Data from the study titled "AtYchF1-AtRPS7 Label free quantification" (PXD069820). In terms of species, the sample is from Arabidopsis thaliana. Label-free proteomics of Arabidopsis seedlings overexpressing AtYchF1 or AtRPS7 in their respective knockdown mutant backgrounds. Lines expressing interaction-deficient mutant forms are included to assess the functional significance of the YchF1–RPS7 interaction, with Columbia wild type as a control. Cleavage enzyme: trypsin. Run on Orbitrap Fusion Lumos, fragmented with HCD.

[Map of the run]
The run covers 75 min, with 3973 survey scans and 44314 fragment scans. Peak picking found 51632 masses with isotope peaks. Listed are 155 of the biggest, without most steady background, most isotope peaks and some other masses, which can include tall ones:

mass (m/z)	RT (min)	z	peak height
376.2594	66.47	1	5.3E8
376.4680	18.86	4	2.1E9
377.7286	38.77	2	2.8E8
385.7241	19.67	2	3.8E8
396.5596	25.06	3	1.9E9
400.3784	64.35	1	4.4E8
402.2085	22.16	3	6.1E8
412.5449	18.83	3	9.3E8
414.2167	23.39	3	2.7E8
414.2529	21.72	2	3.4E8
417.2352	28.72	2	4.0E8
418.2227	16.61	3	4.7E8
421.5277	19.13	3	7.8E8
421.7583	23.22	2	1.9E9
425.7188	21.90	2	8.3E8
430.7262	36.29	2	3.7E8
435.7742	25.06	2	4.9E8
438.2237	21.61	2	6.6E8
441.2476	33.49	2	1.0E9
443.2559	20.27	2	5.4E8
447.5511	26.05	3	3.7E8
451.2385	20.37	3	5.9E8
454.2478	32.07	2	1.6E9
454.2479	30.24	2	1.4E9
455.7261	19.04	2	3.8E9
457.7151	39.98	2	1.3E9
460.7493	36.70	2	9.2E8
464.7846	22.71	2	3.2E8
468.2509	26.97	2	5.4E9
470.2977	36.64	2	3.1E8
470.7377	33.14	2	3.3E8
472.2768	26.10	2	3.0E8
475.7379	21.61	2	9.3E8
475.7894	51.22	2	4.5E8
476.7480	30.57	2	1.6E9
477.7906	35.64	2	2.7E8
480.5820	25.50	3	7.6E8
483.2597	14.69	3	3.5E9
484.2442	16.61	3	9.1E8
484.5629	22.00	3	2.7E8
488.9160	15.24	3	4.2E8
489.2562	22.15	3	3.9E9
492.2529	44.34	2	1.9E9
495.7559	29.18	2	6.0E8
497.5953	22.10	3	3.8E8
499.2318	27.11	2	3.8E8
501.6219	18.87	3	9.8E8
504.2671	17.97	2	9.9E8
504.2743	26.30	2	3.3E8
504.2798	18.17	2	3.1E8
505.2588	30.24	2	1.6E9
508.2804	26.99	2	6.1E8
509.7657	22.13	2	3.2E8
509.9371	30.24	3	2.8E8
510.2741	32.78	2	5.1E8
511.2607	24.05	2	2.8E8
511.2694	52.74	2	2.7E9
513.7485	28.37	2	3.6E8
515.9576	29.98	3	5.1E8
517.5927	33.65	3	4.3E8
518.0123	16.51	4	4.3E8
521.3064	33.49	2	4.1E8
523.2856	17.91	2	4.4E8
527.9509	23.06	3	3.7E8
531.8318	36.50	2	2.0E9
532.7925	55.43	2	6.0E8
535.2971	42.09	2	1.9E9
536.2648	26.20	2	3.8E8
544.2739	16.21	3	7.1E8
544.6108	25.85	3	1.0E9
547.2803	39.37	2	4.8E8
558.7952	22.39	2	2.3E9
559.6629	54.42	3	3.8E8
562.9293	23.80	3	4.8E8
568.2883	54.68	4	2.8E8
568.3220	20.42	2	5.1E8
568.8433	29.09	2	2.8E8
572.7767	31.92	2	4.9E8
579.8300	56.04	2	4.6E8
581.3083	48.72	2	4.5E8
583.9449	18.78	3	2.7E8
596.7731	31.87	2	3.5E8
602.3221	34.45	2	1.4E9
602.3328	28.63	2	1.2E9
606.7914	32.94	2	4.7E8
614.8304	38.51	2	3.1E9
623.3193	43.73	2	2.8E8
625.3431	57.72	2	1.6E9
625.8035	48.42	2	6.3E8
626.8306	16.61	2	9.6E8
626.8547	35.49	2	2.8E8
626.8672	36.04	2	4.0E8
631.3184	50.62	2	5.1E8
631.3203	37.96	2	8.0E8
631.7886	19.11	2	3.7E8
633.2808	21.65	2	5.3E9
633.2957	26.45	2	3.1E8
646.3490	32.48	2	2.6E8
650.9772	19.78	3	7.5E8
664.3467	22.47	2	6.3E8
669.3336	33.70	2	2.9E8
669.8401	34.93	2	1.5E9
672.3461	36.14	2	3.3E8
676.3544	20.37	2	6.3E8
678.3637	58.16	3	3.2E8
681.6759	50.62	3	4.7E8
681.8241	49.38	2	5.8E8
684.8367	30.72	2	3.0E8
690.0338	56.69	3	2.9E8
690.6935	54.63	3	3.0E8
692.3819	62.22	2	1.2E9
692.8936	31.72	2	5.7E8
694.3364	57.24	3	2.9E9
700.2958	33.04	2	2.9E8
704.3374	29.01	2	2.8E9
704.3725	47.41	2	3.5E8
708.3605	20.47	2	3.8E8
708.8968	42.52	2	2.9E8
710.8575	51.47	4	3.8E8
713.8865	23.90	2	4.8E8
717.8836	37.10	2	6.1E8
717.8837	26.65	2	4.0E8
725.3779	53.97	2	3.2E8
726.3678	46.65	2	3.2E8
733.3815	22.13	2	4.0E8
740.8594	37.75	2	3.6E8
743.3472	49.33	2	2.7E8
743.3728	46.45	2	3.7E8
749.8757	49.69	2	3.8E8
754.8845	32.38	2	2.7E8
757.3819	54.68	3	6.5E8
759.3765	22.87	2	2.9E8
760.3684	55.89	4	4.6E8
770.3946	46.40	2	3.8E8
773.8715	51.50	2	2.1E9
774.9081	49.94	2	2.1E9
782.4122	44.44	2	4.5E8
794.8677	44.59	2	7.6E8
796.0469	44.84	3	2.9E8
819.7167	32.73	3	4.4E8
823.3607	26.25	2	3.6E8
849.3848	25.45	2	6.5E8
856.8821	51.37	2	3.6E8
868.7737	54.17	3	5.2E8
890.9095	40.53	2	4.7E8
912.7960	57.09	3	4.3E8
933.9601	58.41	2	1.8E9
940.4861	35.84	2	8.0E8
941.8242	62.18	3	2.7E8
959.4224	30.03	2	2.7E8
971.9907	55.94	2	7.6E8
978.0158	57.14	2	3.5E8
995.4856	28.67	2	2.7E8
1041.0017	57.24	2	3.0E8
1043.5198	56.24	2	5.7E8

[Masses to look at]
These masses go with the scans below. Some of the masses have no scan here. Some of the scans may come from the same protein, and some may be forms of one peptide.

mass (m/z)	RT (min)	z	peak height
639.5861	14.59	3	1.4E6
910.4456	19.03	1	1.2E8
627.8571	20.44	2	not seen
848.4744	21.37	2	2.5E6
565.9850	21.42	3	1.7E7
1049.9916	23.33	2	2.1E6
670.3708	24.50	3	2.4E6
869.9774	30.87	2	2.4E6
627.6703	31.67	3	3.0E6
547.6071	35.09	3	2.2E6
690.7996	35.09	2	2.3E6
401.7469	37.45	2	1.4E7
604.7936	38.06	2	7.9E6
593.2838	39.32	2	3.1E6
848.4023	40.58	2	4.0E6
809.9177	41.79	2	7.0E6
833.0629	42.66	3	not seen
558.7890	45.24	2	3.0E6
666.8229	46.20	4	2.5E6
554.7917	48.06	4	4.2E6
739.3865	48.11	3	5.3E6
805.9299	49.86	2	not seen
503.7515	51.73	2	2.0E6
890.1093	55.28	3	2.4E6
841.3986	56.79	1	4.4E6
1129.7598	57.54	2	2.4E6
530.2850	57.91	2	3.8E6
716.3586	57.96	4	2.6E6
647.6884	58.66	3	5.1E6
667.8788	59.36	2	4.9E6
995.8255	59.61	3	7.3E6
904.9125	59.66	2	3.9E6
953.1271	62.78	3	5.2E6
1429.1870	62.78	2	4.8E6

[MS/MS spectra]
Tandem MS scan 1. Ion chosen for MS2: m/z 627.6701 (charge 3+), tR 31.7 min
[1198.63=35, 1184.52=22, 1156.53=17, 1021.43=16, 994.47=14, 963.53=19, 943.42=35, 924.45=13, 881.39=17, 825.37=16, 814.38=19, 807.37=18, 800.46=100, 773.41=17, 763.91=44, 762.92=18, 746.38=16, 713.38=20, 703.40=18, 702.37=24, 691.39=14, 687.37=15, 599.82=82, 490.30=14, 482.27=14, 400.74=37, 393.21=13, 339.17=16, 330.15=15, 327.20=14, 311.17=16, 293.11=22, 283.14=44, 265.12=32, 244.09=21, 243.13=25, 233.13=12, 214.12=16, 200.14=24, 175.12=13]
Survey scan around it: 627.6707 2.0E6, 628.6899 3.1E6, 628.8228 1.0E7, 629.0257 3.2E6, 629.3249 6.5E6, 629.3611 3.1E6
Assignment: ENLVNIPAEKAPEEVTK (0.90)
Fragment annotation:
244.09 b2
327.20 int. NLV
339.17 b3-H2O
599.82 y11++
702.37 y6
713.38 y13++
762.92 y14++
773.41 y7
1198.63 y11

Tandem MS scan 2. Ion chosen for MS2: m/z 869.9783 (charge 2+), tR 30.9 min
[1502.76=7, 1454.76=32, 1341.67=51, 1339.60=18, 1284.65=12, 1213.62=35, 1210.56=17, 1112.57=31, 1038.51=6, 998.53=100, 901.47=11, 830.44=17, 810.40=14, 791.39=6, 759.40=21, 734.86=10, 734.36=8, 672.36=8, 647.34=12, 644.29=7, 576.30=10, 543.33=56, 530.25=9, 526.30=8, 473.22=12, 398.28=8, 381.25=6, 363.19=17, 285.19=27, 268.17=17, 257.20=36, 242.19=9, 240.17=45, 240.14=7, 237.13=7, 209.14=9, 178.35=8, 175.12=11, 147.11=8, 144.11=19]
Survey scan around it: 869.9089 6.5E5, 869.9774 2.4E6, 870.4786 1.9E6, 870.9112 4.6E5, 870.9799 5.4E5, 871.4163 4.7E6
Assignment: (carb)-KIIGATNPAASEPGTIR (0.60) or K(carb)IIGATNPAASEPGTIR (0.25)
Too few site-determining ions to place the modification firmly.
Fragment annotation for the first candidate:
144.11 a1
175.12 y1
240.14 int. PAA
257.20 a2
268.17 b2-NH3
285.19 b2
381.25 b3-NH3
398.28 b3
526.30 y5-NH3
543.33 y5
647.34 b13++
672.36 y6
759.40 y7
830.44 y8
901.47 y9
998.53 y10
1112.57 y11
1213.62 y12
1284.65 y13
1341.67 y14
1454.76 y15

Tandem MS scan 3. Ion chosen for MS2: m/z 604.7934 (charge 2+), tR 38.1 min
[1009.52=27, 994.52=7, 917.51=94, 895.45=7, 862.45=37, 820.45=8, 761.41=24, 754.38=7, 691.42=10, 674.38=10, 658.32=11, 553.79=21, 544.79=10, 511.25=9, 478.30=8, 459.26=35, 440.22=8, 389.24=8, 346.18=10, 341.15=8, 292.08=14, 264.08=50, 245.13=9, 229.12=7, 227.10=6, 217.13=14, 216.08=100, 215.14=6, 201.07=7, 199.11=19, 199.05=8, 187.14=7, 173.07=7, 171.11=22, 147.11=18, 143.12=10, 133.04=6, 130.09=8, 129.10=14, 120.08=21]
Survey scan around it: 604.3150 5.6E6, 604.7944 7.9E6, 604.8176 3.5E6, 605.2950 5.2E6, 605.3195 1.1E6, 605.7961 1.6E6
Assignment: C(cam)MPENVAFLK (0.99)
Fragment annotation:
120.08 imm F
129.10 y1-H2O
130.09 y1-NH3
133.04 a1
147.11 y1
264.08 a2
292.08 b2
341.15 int. PEN
440.22 int. PENV
459.26 y8++
478.30 y4
511.25 int. PENVA
658.32 int. PENVAF
691.42 y6
820.45 y7
917.51 y8
Another precursor seems to contribute: TPFTSGLDLEK, 2+, precursor 604.31. Ions: b2 199.11, b3 346.18, y3 389.24, y6 674.38, y7 761.41, y8 862.45, y9 1009.52

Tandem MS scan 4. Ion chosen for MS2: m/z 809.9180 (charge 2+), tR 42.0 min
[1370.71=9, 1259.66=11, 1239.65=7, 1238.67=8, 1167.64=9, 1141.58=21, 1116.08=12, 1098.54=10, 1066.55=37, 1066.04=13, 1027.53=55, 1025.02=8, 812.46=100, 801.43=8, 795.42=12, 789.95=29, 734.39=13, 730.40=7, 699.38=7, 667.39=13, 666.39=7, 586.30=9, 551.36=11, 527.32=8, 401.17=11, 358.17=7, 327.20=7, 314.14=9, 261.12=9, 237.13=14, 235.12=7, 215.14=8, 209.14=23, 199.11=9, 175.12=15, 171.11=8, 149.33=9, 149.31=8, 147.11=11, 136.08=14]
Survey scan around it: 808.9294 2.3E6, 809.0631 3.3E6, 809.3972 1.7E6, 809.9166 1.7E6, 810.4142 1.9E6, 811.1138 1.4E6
Assignment: unidentified

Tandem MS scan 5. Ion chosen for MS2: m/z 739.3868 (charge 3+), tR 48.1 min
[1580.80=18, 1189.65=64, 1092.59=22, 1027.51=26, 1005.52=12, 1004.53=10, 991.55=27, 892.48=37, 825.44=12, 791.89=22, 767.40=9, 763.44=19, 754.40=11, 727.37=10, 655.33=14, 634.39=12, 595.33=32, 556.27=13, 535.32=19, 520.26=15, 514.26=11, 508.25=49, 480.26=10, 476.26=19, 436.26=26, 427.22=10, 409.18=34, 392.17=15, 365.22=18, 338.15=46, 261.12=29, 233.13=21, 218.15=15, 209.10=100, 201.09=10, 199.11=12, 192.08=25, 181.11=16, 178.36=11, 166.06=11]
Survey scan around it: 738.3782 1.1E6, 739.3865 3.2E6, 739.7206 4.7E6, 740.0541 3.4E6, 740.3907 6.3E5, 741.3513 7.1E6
Assignment: AHEAVKPYMPTVEEVVAFAK (0.99)
Fragment annotation:
181.11 a2
199.11 int. PT
201.09 int. EA
209.10 b2
218.15 y2
233.13 int. PY-CO
261.12 int. PY
338.15 b3
365.22 y3
392.17 int. PYM
409.18 b4
427.22 int. PTVE
436.26 y4
480.26 a5
508.25 b5
514.26 b9++
520.26 int. KPYM
535.32 y5
556.27 int. PTVEE
595.33 y11++
634.39 y6
655.33 int. PTVEEV
727.37 b13++
763.44 y7
791.89 b14++
892.48 y8
991.55 y9
1004.53 y18++
1027.51 b9
1092.59 y10
1189.65 y11
1580.80 y14

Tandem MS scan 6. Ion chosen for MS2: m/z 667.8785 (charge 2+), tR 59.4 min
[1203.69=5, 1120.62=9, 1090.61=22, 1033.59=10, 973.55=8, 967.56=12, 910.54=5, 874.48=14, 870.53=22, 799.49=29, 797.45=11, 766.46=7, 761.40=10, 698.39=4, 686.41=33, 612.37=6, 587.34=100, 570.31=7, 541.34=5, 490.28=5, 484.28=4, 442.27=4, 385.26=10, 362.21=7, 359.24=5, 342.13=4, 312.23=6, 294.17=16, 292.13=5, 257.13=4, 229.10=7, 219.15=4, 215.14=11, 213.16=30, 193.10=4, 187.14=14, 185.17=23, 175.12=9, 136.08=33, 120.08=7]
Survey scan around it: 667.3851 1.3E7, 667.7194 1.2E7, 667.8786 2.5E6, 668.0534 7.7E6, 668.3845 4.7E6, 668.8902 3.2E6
Assignment: TLFVINFDPIR (0.99)
Fragment annotation:
120.08 imm F
175.12 y1
187.14 a2
215.14 b2
362.21 b3
385.26 y3
761.40 y6
874.48 y7
973.55 y8
1120.62 y9

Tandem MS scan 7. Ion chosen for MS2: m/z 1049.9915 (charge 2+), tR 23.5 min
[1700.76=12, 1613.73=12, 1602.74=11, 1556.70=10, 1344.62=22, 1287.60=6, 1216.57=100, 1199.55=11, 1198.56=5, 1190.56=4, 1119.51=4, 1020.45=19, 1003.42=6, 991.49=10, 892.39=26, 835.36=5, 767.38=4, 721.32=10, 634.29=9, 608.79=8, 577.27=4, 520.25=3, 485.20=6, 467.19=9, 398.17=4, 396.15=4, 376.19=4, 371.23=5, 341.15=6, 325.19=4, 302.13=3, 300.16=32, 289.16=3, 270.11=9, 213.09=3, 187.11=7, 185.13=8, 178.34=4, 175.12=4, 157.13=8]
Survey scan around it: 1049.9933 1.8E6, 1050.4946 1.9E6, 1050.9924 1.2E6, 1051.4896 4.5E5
Assignment: AIDVSGPDGAPVQGNSGGGSSGGR (0.99)
Fragment annotation:
157.13 a2
175.12 y1
185.13 b2
187.11 int. VS
213.09 int. PD
270.11 int. GPD
289.16 y3
300.16 b3
302.13 int. DVS
325.19 int. PVQ
341.15 int. PDGA
376.19 y4
520.25 y6
577.27 y7
608.79 y14++
634.29 y8
721.32 y9
835.36 y10
892.39 y11
1003.42 y12-NH3
1020.45 y12
1119.51 y13
1190.56 b13-NH3
1198.56 y14-H2O
1199.55 y14-NH3
1216.57 y14
1287.60 y15
1344.62 y16
1556.70 y18
1613.73 y19
1700.76 y20

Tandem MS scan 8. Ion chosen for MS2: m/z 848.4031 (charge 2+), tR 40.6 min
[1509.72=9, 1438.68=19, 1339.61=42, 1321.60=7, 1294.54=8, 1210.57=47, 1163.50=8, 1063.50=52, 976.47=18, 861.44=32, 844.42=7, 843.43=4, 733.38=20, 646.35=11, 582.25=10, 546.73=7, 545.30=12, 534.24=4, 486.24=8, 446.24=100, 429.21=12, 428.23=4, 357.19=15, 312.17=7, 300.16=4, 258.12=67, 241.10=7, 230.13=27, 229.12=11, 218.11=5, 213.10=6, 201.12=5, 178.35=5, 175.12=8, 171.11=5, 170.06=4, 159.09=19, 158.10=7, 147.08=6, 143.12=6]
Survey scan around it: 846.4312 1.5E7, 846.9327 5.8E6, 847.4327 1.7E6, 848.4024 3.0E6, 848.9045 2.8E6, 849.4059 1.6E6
Assignment: WAVEFSDQSTVPSSR (0.99)
Fragment annotation:
143.12 int. AV-CO
159.09 imm W
171.11 int. AV
175.12 y1
201.12 int. TV
229.12 int. VE
230.13 a2
258.12 b2
300.16 int. AVE
357.19 b3
428.23 y4-H2O
429.21 y4-NH3
446.24 y4
486.24 b4
545.30 y5
646.35 y6
733.38 y7
843.43 y8-H2O
844.42 y8-NH3
861.44 y8
976.47 y9
1063.50 y10
1210.57 y11
1321.60 y12-H2O
1339.61 y12
1438.68 y13
1509.72 y14

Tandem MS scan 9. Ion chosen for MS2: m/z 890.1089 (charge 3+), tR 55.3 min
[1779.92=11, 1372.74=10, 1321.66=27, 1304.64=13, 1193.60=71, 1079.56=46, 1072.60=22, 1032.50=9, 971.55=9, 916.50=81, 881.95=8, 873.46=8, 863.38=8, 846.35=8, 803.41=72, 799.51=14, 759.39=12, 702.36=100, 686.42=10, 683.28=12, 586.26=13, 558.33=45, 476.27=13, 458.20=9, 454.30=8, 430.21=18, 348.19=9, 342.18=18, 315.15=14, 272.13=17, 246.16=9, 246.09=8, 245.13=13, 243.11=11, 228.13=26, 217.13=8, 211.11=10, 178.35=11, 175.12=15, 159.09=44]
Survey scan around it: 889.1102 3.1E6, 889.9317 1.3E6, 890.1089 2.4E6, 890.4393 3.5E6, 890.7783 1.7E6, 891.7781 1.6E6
Assignment: VQNMETWPFYNSVTGDIKPLNSK (0.90)
Fragment annotation:
159.09 imm W
211.11 b2-NH3
228.13 b2
342.18 b3
348.19 y3
558.33 y5
686.42 y6
799.51 y7
881.95 y16-NH3++
971.55 y9
1072.60 y10
1372.74 y13
1779.92 y16
Another precursor seems to contribute: VGDWQNYLTPEMVAR, 2+, precursor 889.93. Ions: y1 175.12, y2 246.16, b3 272.13, b4 458.20, y4 476.27, b5 586.26, y6 702.36, y7 803.41, y8 916.50, y9 1079.56, y10 1193.60, y11 1321.66

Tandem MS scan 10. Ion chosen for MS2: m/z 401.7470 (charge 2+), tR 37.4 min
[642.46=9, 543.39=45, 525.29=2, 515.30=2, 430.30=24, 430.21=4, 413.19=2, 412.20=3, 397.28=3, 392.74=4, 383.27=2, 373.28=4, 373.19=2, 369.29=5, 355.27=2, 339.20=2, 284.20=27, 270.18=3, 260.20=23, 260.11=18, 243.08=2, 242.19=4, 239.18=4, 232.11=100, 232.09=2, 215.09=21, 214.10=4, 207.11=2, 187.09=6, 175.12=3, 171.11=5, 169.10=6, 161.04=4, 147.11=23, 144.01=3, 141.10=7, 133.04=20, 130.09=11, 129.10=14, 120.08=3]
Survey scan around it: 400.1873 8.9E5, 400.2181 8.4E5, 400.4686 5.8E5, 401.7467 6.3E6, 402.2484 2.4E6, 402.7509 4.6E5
Assignment: C(cam)VLGLLK (0.99)
Fragment annotation:
129.10 y1-H2O
130.09 y1-NH3
133.04 a1
147.11 y1
171.11 int. LG
232.11 a2
242.19 y2-H2O
260.11 b2
260.20 y2
270.18 int. VLG
284.20 int. LGL
355.27 y3-H2O
373.19 b3
373.28 y3
383.27 int. VLGL
392.74 p-H2O++
397.28 int. LGLL
412.20 b4-H2O
430.21 b4
430.30 y4
525.29 b5-H2O
543.39 y5
642.46 y6

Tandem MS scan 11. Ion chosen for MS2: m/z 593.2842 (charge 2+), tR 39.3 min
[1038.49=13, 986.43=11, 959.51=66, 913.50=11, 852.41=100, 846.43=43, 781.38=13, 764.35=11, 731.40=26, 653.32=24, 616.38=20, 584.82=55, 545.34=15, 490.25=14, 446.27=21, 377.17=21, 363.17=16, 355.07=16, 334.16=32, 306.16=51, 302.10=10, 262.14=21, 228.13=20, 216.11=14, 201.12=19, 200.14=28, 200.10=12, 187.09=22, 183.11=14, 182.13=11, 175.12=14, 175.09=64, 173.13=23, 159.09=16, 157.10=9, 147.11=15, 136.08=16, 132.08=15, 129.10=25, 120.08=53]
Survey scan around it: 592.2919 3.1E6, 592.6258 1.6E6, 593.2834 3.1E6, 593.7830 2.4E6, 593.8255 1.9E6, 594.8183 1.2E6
Assignment: FWAQYIDDK (0.99)
Fragment annotation:
120.08 imm F
129.10 y1-H2O
136.08 imm Y
147.11 y1
159.09 imm W
200.10 int. AQ
262.14 y2
306.16 a2
334.16 b2
363.17 int. AQY
377.17 y3
490.25 y4
653.32 y5
764.35 y6-NH3
781.38 y6
852.41 y7
1038.49 y8
Another precursor seems to contribute: QVLDDAVSALR, 2+, precursor 593.83. Ions: y1 175.12, b2 228.13, y4 446.27, y5 545.34, y6 616.38, y7 731.40, y8 846.43, y9 959.51

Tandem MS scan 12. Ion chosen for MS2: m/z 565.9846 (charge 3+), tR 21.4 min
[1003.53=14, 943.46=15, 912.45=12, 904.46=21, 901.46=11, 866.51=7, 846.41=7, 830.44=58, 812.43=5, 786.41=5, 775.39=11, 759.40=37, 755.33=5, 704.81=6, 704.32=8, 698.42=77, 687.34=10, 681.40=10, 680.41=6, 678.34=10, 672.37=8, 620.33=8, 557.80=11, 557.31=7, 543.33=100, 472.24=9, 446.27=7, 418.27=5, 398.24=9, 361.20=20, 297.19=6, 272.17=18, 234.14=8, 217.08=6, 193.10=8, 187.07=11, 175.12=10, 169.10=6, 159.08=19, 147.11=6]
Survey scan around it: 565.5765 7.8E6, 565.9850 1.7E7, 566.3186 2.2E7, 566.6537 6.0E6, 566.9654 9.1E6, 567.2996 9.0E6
Assignment: KIIGATNPAASEPGTIR (0.99)
Fragment annotation:
159.08 int. AS
169.10 int. PA
175.12 y1
217.08 int. SE
272.17 y5++
398.24 b8++
446.27 y4
543.33 y5
672.37 y6
680.41 b7-H2O
681.40 b7-NH3
698.42 b7
759.40 y7
812.43 y8-H2O
830.44 y8
866.51 b9

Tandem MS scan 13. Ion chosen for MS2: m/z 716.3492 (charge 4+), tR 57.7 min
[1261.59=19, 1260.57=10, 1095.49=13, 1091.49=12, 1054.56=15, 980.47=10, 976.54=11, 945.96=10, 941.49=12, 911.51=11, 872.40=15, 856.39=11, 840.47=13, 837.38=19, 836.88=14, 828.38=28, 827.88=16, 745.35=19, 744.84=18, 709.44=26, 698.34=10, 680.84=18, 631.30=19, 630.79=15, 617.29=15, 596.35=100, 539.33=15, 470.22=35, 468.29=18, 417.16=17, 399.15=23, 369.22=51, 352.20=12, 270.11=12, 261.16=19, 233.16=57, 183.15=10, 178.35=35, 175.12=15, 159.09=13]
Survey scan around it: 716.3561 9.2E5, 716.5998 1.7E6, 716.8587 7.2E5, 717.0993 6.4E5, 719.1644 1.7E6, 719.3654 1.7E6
Assignment: EAMDKGELVSDDLVVGIMDEAMNRPK (0.60)
Fragment annotation:
631.30 y11++
680.84 y12++
856.39 b8-H2O
1091.49 y9
1261.59 y11

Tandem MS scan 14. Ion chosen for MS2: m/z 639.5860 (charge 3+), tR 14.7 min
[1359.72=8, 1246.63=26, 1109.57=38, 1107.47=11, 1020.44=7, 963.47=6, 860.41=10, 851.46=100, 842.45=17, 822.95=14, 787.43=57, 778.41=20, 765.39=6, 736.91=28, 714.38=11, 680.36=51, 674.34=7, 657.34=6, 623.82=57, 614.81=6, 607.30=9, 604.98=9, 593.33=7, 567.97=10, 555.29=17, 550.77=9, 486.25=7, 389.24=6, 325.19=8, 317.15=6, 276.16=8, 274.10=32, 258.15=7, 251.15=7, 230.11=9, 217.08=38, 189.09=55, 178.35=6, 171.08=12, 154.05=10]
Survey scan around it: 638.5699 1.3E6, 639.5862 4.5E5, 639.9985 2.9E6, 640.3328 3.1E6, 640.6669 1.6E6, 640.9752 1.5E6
Assignment: GGGGGGGSC(cam)YSC(cam)GESGHFAR (0.60)
Fragment annotation:
674.34 y6
860.41 y8
1020.44 y9
1107.47 y10
Another precursor seems to contribute: SEGATILHGGSRPEHLEK, 3+, precursor 640.00. Ions: b2 217.08, b3 274.10, y2 276.16, y3 389.24, y10 1109.57, y11 1246.63, y12 1359.72

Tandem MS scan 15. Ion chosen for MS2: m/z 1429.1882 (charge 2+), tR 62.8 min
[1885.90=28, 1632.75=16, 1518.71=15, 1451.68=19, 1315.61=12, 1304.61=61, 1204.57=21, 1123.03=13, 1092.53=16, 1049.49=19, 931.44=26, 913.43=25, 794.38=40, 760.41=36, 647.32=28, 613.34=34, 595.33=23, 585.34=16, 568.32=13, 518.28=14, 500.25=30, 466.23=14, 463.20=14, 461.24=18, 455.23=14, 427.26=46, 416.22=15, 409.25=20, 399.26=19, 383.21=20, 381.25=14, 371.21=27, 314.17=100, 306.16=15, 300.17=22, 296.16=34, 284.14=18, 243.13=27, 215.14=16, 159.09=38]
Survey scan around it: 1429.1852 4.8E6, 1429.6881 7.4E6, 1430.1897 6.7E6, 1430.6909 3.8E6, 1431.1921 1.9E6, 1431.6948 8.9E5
Assignment: EIALWFPDGPVNWQSSVHPWVYET (0.90)
Fragment annotation:
159.09 imm W
215.14 a2
243.13 b2
284.14 int. PW
296.16 b3-H2O
300.17 int. LW
314.17 b3
371.21 int. ALW
383.21 int. PWV
399.26 a4
409.25 b4-H2O
427.26 b4
466.23 int. PDGPV
518.28 int. ALWF
585.34 a5
595.33 b5-H2O
613.34 b5
760.41 b6
794.38 y6
913.43 y7-H2O
931.44 y7
1049.49 y18++
1123.03 y19++
1204.57 y10
1315.61 y11-NH3
1518.71 y12
1632.75 y13
1885.90 y16

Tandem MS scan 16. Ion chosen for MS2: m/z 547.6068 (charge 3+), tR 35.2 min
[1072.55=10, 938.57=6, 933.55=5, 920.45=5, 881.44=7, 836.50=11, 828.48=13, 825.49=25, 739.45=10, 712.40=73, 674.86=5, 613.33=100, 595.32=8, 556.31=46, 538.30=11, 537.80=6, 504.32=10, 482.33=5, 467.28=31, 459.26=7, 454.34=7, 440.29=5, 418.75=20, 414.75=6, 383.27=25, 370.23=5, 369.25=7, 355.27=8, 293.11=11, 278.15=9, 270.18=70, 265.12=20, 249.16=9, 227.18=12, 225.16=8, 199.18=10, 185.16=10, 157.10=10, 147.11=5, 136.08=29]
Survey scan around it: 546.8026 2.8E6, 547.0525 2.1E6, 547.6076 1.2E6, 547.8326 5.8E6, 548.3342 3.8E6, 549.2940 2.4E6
Assignment: YEYLDEPDVLKEK (0.90)
Fragment annotation:
136.08 imm Y
147.11 y1
265.12 a2
293.11 b2
414.75 y7++
674.86 y11++
828.48 y7
1072.55 y9
Another precursor seems to contribute: YKEISGQNIFAPPPEIKPR, 4+, precursor 546.80. Ions: y6 739.45, y7 836.50, b8 920.45, y8 933.55

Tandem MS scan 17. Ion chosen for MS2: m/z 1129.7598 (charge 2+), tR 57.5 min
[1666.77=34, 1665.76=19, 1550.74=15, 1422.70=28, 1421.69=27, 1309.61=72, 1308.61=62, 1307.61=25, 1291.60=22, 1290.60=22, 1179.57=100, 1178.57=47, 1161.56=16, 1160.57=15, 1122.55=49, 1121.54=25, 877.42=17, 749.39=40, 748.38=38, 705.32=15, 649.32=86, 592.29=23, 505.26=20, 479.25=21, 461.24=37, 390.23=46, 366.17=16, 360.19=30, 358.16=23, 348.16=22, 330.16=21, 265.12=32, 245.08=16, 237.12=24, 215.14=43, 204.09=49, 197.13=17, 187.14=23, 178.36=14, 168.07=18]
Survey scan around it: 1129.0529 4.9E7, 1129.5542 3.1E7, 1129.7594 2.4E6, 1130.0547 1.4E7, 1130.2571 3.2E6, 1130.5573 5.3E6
Assignment: not identified
Part of the spectrum fits: LTYTLDEIEGPFEVGSDGSVK, 2+, precursor 1128.55. Ions: b2 215.14, y4 390.23, b4 479.25, y5 505.26, y6 592.29, y7 649.32, y8 748.38, y11 1121.54, y12 1178.57, y13 1307.61

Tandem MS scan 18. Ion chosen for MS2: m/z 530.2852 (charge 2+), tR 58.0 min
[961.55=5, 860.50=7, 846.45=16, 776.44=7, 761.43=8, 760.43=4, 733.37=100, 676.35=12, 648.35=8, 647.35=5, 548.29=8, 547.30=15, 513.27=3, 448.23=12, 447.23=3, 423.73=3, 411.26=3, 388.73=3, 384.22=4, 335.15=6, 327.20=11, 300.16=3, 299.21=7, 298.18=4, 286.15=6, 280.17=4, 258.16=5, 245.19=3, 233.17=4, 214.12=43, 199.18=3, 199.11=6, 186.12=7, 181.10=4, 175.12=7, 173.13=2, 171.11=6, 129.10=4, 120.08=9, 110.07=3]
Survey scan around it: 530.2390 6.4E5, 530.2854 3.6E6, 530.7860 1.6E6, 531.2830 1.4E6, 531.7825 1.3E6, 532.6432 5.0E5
Assignment: (carb)-GLIGEVIC(cam)R (0.85)
Fragment annotation:
171.11 int. IG
175.12 y1
186.12 a2
214.12 b2
299.21 a3
300.16 int. IGE
327.20 b3
335.15 y2
384.22 b4
423.73 y7++
448.23 y3
513.27 b5
547.30 y4
676.35 y5
733.37 y6
846.45 y7

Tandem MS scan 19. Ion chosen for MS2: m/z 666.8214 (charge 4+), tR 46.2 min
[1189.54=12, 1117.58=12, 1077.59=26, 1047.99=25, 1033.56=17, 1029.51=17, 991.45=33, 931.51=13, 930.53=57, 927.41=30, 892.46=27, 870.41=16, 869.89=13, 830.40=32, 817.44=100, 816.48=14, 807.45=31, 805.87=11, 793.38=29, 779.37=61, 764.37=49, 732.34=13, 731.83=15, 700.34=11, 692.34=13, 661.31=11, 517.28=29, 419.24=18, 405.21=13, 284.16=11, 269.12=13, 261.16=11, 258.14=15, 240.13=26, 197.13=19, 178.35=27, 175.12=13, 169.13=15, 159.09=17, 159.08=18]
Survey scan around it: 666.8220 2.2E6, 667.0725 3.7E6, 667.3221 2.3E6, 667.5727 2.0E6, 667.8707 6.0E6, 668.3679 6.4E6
Assignment: GTQSPVIKDEFC(cam)LC(cam)HLSTGDMLR (0.99)
Fragment annotation:
159.08 b2
169.13 int. PV-CO
175.12 y1
197.13 int. PV
269.12 b3-H2O
284.16 int. SPV
419.24 y3
661.31 y16+++
692.34 y6
731.83 y12++
764.37 y19+++
779.37 y7
793.38 y20+++
869.89 y14++
892.46 y8
927.41 y15++
991.45 y16++
1029.51 y9
1047.99 y17++
1189.54 y10

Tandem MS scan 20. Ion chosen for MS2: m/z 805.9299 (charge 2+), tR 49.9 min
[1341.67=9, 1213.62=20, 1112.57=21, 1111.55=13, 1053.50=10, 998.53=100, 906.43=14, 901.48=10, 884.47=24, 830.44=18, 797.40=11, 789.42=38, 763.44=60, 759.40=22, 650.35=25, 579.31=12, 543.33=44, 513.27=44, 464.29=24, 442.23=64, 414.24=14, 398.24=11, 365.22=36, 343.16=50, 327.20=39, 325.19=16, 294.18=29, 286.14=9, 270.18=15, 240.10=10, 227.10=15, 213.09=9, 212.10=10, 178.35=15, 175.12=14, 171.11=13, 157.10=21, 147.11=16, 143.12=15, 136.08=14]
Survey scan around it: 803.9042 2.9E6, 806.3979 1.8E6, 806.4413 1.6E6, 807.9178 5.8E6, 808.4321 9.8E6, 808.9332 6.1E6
Compared with scan 12, this peptide measures about 85.09 Da lighter. Recurring here: that scan's y1, y5, y7 and y8.
Assignment: (carb)-IIGATNPAASEPGTIR (0.90)
Fragment annotation:
143.12 int. IG-CO
157.10 b1
171.11 int. IG
175.12 y1
212.10 int. NP
227.10 int. EP
270.18 b2
327.20 b3
398.24 b4
543.33 y5
759.40 y7
830.44 y8
901.48 y9
998.53 y10
1112.57 y11
1213.62 y12
1341.67 y14

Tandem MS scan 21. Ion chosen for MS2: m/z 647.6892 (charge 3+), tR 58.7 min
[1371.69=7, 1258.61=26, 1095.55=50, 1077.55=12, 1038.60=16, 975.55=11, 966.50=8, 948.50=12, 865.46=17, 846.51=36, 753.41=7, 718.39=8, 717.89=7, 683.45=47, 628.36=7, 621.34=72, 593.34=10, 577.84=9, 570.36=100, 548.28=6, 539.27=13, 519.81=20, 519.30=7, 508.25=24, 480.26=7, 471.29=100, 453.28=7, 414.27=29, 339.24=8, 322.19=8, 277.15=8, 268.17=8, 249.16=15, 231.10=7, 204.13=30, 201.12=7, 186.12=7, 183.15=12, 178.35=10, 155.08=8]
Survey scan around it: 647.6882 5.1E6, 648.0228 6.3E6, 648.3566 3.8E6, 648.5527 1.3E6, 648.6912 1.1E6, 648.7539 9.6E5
Assignment: AIHIVAQNQTKWWFAK (0.60)
Fragment annotation:
201.12 y2-NH3
322.19 b3
539.27 y8-NH3++
865.46 y6
948.50 y7-H2O
966.50 y7
975.55 b9
1077.55 y8-NH3

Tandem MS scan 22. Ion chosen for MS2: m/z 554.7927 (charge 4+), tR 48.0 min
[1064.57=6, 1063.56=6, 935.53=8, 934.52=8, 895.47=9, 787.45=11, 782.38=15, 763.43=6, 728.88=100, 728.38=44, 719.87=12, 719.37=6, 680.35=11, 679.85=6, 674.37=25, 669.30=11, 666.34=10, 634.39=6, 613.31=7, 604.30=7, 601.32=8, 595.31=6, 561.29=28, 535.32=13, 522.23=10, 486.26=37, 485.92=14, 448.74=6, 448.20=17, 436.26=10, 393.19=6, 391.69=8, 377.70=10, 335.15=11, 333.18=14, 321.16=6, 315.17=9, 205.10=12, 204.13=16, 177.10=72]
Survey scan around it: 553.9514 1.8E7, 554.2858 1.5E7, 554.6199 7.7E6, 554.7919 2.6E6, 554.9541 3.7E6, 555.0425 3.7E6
The same neutral mass as scan 5, in a different charge state and at about the same time. Recurring here: scan 5's y4, y5, y6 and y7.
Assignment: AHEAVKPYMPTVEEVVAFAK (0.90)
Fragment annotation:
205.10 b4++
436.26 y4
448.74 b8++
535.32 y5
561.29 b15+++
604.30 b11-H2O++
613.31 b11++
634.39 y6
763.43 y7
782.38 y14-NH3++
Another precursor seems to contribute: GFPGTHEFLLLDEGK, 3+, precursor 553.95. Ions: y2 204.13, y3 333.18, y4 448.20, y6 674.37, y7 787.45, y8 934.52, y9 1063.56

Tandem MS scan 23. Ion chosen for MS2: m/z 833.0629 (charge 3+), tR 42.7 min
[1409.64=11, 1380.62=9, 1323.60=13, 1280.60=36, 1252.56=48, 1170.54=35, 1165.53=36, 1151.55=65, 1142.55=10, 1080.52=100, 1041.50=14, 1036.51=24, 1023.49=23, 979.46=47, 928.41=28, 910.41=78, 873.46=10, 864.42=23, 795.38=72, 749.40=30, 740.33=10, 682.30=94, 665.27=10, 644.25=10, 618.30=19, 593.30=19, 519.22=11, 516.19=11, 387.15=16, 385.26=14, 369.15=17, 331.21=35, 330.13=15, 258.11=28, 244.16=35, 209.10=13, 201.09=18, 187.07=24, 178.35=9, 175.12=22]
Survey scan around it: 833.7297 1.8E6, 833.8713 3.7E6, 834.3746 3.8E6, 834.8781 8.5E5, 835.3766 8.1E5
Assignment: ANARPDDSTIEYQGFTIVC(cam)DPK (0.90)
Fragment annotation:
244.16 y2
516.19 int. PDDST
519.22 y4
740.33 b7
910.41 b9-H2O
928.41 b9
1023.49 b10-H2O
1036.51 y9
1041.50 b10
1142.55 a11
1170.54 b11

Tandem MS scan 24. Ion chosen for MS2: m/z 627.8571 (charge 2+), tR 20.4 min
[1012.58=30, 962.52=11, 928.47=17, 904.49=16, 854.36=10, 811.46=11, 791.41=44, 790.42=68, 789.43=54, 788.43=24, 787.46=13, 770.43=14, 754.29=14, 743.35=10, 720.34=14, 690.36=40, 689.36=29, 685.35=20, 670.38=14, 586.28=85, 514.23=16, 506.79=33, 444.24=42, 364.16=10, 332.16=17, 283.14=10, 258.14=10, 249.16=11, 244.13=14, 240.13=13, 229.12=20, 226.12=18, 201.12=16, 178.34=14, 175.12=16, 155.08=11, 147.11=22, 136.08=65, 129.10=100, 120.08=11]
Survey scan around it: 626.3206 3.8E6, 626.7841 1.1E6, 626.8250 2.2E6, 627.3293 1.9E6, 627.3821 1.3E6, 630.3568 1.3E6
Assignment: KENLVNIPAEK (0.90)
Fragment annotation:
129.10 y1-H2O
147.11 y1
240.13 b2-H2O
258.14 b2
444.24 y4
770.43 y7
811.46 b7
962.52 b9-NH3

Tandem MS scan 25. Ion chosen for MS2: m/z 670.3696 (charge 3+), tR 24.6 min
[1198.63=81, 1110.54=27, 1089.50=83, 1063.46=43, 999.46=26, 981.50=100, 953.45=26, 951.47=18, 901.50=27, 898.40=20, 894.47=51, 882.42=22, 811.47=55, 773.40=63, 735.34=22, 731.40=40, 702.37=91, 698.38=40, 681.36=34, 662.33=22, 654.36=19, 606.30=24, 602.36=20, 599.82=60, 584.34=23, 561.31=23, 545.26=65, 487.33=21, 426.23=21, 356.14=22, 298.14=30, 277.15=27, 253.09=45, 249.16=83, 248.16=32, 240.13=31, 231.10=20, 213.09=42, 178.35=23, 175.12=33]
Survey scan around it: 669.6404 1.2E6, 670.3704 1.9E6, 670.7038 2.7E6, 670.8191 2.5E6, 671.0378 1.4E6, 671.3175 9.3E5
Compared with scan 1, this peptide measures about 128.10 Da heavier. Recurring here: scan 1's y6, y7, y11 and y11++.
Assignment: KENLVNIPAEKAPEEVTK (0.90)
Fragment annotation:
240.13 b2-H2O
248.16 y2
298.14 int. PAE
356.14 int. PEE
426.23 int. PAEK
584.34 b5
599.82 y11++
654.36 b12++
681.36 b6-NH3
698.38 b6
702.37 y6
773.40 y7
811.47 b7
901.50 y8
1198.63 y11

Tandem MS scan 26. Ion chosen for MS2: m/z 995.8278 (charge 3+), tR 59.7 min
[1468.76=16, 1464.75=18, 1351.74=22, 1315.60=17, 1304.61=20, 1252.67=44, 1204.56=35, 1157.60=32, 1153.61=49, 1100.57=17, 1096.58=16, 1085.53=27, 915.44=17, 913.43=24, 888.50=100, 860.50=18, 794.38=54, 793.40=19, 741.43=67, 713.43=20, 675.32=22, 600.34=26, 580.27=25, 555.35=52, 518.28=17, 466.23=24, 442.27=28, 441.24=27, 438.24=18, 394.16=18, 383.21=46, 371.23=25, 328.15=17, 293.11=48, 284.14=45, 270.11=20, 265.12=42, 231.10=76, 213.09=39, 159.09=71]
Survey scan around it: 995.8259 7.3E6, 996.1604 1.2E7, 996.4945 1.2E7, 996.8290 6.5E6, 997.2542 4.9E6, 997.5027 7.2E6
Against scan 15, this peptide measures about 128.10 Da heavier. The peaks in common include scan 15's y6 and y10. Shifted by that mass: scan 15's b2 to 371.23 (b3 here), b3 to 442.27 (b4 here), b4 to 555.35 (b5 here), b5 to 741.43 (b6 here), b6 to 888.50 (b7 here).
Assignment: KEIALWFPDGPVNWQSSVHPWVYET (0.90)
Fragment annotation:
159.09 imm W
213.09 int. PD
231.10 y2-H2O
265.12 int. YE-CO
270.11 int. PDG
284.14 int. PW
293.11 int. YE
371.23 b3
383.21 int. PWV
394.16 y3-H2O
442.27 b4
466.23 int. PDGPV
555.35 b5
580.27 int. PDGPVN
675.32 int. PWVYE
713.43 a6
741.43 b6
794.38 y6
860.50 a7
888.50 b7
913.43 y7-H2O
1100.57 b9
1157.60 b10
1204.56 y10
1315.60 y11-NH3

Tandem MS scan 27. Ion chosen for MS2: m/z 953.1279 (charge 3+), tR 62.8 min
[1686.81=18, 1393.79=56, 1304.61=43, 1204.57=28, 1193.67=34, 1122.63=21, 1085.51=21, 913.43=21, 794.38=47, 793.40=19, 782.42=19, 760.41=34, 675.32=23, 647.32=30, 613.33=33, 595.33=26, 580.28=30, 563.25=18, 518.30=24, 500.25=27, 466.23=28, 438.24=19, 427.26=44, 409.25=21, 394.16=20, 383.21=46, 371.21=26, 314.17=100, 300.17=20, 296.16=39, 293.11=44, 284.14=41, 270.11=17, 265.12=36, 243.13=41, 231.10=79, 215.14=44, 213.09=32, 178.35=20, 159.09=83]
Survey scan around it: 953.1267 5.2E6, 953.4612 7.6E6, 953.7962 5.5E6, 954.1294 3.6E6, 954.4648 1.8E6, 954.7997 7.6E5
Same neutral mass as scan 15, at another charge and at about the same time. Recurring here: that scan's b2, b3, b4, b5, b6, y6 and y10.
Assignment: EIALWFPDGPVNWQSSVHPWVYET (0.90)
Fragment annotation:
159.09 imm W
213.09 int. PD
215.14 a2
231.10 y2-H2O
243.13 b2
265.12 int. YE-CO
270.11 int. PDG
284.14 int. PW
293.11 int. YE
296.16 b3-H2O
300.17 int. LW
314.17 b3
371.21 int. ALW
383.21 int. PWV
394.16 y3-H2O
409.25 b4-H2O
427.26 b4
466.23 int. PDGPV
580.28 int. PDGPVN
595.33 b5-H2O
613.33 b5
675.32 int. PWVYE
760.41 b6
794.38 y6
913.43 y7-H2O
1204.57 y10

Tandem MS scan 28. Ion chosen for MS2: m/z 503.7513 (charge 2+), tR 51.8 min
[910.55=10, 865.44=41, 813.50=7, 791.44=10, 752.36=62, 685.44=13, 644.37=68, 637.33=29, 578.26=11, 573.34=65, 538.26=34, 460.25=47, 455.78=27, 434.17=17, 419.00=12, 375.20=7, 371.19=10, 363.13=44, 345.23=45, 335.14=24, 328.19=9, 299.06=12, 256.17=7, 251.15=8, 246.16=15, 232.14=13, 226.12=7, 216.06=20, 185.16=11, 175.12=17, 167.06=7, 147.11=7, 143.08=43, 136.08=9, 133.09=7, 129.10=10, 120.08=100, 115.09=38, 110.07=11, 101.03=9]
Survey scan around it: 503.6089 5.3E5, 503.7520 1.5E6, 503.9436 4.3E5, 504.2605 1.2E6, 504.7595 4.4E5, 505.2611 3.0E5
Assignment: (carb)-GDFAIDIGR (0.90)
Fragment annotation:
101.03 b1
120.08 imm F
175.12 y1
216.06 b2
232.14 y2
335.14 a3
345.23 y3
363.13 b3
434.17 b4
460.25 y4
573.34 y5
644.37 y6
791.44 y7

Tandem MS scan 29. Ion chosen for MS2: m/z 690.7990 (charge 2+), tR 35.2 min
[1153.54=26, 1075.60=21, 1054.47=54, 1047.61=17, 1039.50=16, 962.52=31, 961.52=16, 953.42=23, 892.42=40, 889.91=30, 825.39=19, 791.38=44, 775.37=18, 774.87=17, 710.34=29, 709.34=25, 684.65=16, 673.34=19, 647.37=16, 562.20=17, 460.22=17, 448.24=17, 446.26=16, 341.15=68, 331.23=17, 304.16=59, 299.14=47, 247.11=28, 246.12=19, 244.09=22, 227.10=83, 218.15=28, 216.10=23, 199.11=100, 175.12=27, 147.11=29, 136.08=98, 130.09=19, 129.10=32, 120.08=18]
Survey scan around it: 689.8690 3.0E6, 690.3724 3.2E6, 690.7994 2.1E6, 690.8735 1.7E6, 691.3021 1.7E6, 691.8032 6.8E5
Assignment: YYTNEFDLC(cam)R (0.85)
Fragment annotation:
120.08 imm F
136.08 imm Y
175.12 y1
299.14 a2
448.24 y3
710.34 y5
953.42 y7
1054.47 y8

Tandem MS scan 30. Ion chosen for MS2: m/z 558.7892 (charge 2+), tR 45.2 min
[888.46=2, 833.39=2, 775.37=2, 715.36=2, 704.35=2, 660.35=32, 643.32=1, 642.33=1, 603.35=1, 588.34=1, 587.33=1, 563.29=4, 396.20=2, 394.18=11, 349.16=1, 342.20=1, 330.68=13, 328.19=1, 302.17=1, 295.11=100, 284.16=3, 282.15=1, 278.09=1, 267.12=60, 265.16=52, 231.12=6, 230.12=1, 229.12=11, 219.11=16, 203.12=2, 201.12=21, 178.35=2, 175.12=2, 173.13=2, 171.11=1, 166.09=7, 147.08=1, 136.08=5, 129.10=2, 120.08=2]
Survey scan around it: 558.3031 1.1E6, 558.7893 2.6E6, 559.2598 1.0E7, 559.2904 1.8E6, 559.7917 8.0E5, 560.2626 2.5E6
Assignment: DILDPPGFSR (0.99)
Fragment annotation:
120.08 imm F
175.12 y1
201.12 a2
229.12 b2
282.15 y5++
330.68 y6++
342.20 b3
563.29 y5
642.33 y6-H2O
643.32 y6-NH3
660.35 y6
775.37 y7
888.46 y8

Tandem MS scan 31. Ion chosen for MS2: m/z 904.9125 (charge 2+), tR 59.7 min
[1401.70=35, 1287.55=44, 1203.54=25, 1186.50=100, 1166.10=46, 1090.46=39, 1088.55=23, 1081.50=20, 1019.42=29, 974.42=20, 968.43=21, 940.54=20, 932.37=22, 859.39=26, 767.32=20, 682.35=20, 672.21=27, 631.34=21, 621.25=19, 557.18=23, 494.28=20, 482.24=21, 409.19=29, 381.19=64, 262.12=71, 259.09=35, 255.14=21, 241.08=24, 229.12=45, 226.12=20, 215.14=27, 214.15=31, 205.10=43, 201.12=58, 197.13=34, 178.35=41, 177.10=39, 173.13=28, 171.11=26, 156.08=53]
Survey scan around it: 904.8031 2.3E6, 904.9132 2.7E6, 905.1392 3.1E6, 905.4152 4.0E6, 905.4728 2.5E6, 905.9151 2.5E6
Assignment: GFGFITPDDGGDDLFVH (0.99)
Fragment annotation:
156.08 y1
177.10 a2
205.10 b2
255.14 y2
262.12 b3
381.19 a4
409.19 b4
557.18 int. PDDGGD
859.39 y8
974.42 y9
1186.50 y11
1287.55 y12

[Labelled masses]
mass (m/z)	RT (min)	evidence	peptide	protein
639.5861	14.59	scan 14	GGGGGGGSC(cam)YSC(cam)GESGHFAR (uncertain)	CSP2, if the peptide is right
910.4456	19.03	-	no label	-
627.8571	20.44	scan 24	KENLVNIPAEK	ADK2
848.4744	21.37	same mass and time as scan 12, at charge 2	KIIGATNPAASEPGTIR	NDK1
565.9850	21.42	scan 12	KIIGATNPAASEPGTIR	NDK1
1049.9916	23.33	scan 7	AIDVSGPDGAPVQGNSGGGSSGGR	CSP2
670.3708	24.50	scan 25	KENLVNIPAEKAPEEVTK	ADK2
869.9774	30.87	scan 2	(carb)-KIIGATNPAASEPGTIR (site uncertain)	NDK1
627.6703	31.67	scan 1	ENLVNIPAEKAPEEVTK	ADK2
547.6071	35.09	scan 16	YEYLDEPDVLKEK	GSTU13
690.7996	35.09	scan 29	YYTNEFDLC(cam)R	At5g18800
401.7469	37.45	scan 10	C(cam)VLGLLK	At5g18800 (or a close relative)
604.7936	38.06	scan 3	C(cam)MPENVAFLK	At5g18800
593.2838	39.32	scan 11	FWAQYIDDK	GSTU13 (or a close relative)
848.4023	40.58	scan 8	WAVEFSDQSTVPSSR	ER membrane protein complex subunit 4 (A0A7G2F9S3)
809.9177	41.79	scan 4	no label	-
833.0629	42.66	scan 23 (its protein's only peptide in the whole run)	ANARPDDSTIEYQGFTIVC(cam)DPK	ISCA (rests on one peptide)
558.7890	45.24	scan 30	DILDPPGFSR	ER membrane protein complex subunit 4 (A0A7G2F9S3)
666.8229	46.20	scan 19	GTQSPVIKDEFC(cam)LC(cam)HLSTGDMLR	ADK2
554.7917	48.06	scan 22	AHEAVKPYMPTVEEVVAFAK	GSTU13
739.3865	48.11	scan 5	AHEAVKPYMPTVEEVVAFAK	GSTU13
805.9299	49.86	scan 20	(carb)-IIGATNPAASEPGTIR	NDK1
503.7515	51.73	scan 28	(carb)-GDFAIDIGR	NDK1
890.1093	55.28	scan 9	VQNMETWPFYNSVTGDIKPLNSK	PAP4
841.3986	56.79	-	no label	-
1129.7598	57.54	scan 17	no label	-
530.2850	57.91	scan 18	(carb)-GLIGEVIC(cam)R	NDK1
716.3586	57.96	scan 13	EAMDKGELVSDDLVVGIMDEAMNRPK (uncertain)	ADK2, if the peptide is right
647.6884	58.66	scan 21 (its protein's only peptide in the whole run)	AIHIVAQNQTKWWFAK (uncertain)	hypothetical protein (A0A654EAC8), if the peptide is right (rests on one peptide)
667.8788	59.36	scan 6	TLFVINFDPIR	RS31 (or a close relative)
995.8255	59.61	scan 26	KEIALWFPDGPVNWQSSVHPWVYET	NDK1
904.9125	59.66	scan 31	GFGFITPDDGGDDLFVH	CSP2
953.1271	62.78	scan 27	EIALWFPDGPVNWQSSVHPWVYET	NDK1
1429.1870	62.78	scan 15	EIALWFPDGPVNWQSSVHPWVYET	NDK1

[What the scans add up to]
- Scans 1, 19, 24 and 25: 4 peptides of Adenylate kinase 3 (ADK2, Q9FK35). These scans cover residues 48-70 and 223-240 of its 248 residues. Scan 13 may belong here too.
- Scans 2, 12, 15, 18, 20, 26, 27 and 28: 6 peptides of Nucleoside diphosphate kinase 1 (NDK1, P39207). These scans cover residues 16-24, 86-111 and 125-149 of its 149 residues.
- Scans 3, 10 and 29: 3 peptides of NADH dehydrogenase [ubiquinone] 1 alpha subcomplex subunit 8-B (At5g18800, Q8LGE7). These scans cover residues 29-38, 59-65 and 84-93 of its 106 residues. 1 of the peptides could also come from a close relative.
- Scans 5, 11, 16 and 22: 3 peptides of Glutathione S-transferase U13 (GSTU13, Q9FUS6). These scans cover residues 32-44, 101-109 and 202-221 of its 227 residues. 1 of the peptides could also come from a close relative.
- Scans 7 and 31: 2 peptides of Cold shock protein 2 (CSP2, Q41188). These scans cover residues 23-39 and 71-94 of its 203 residues. Scan 14 may belong here too.
- Scans 8 and 30: 2 peptides of ER membrane protein complex subunit 4 (AT9943_LOCUS18832, A0A7G2F9S3). These scans cover residues 14-38 of its 716 residues.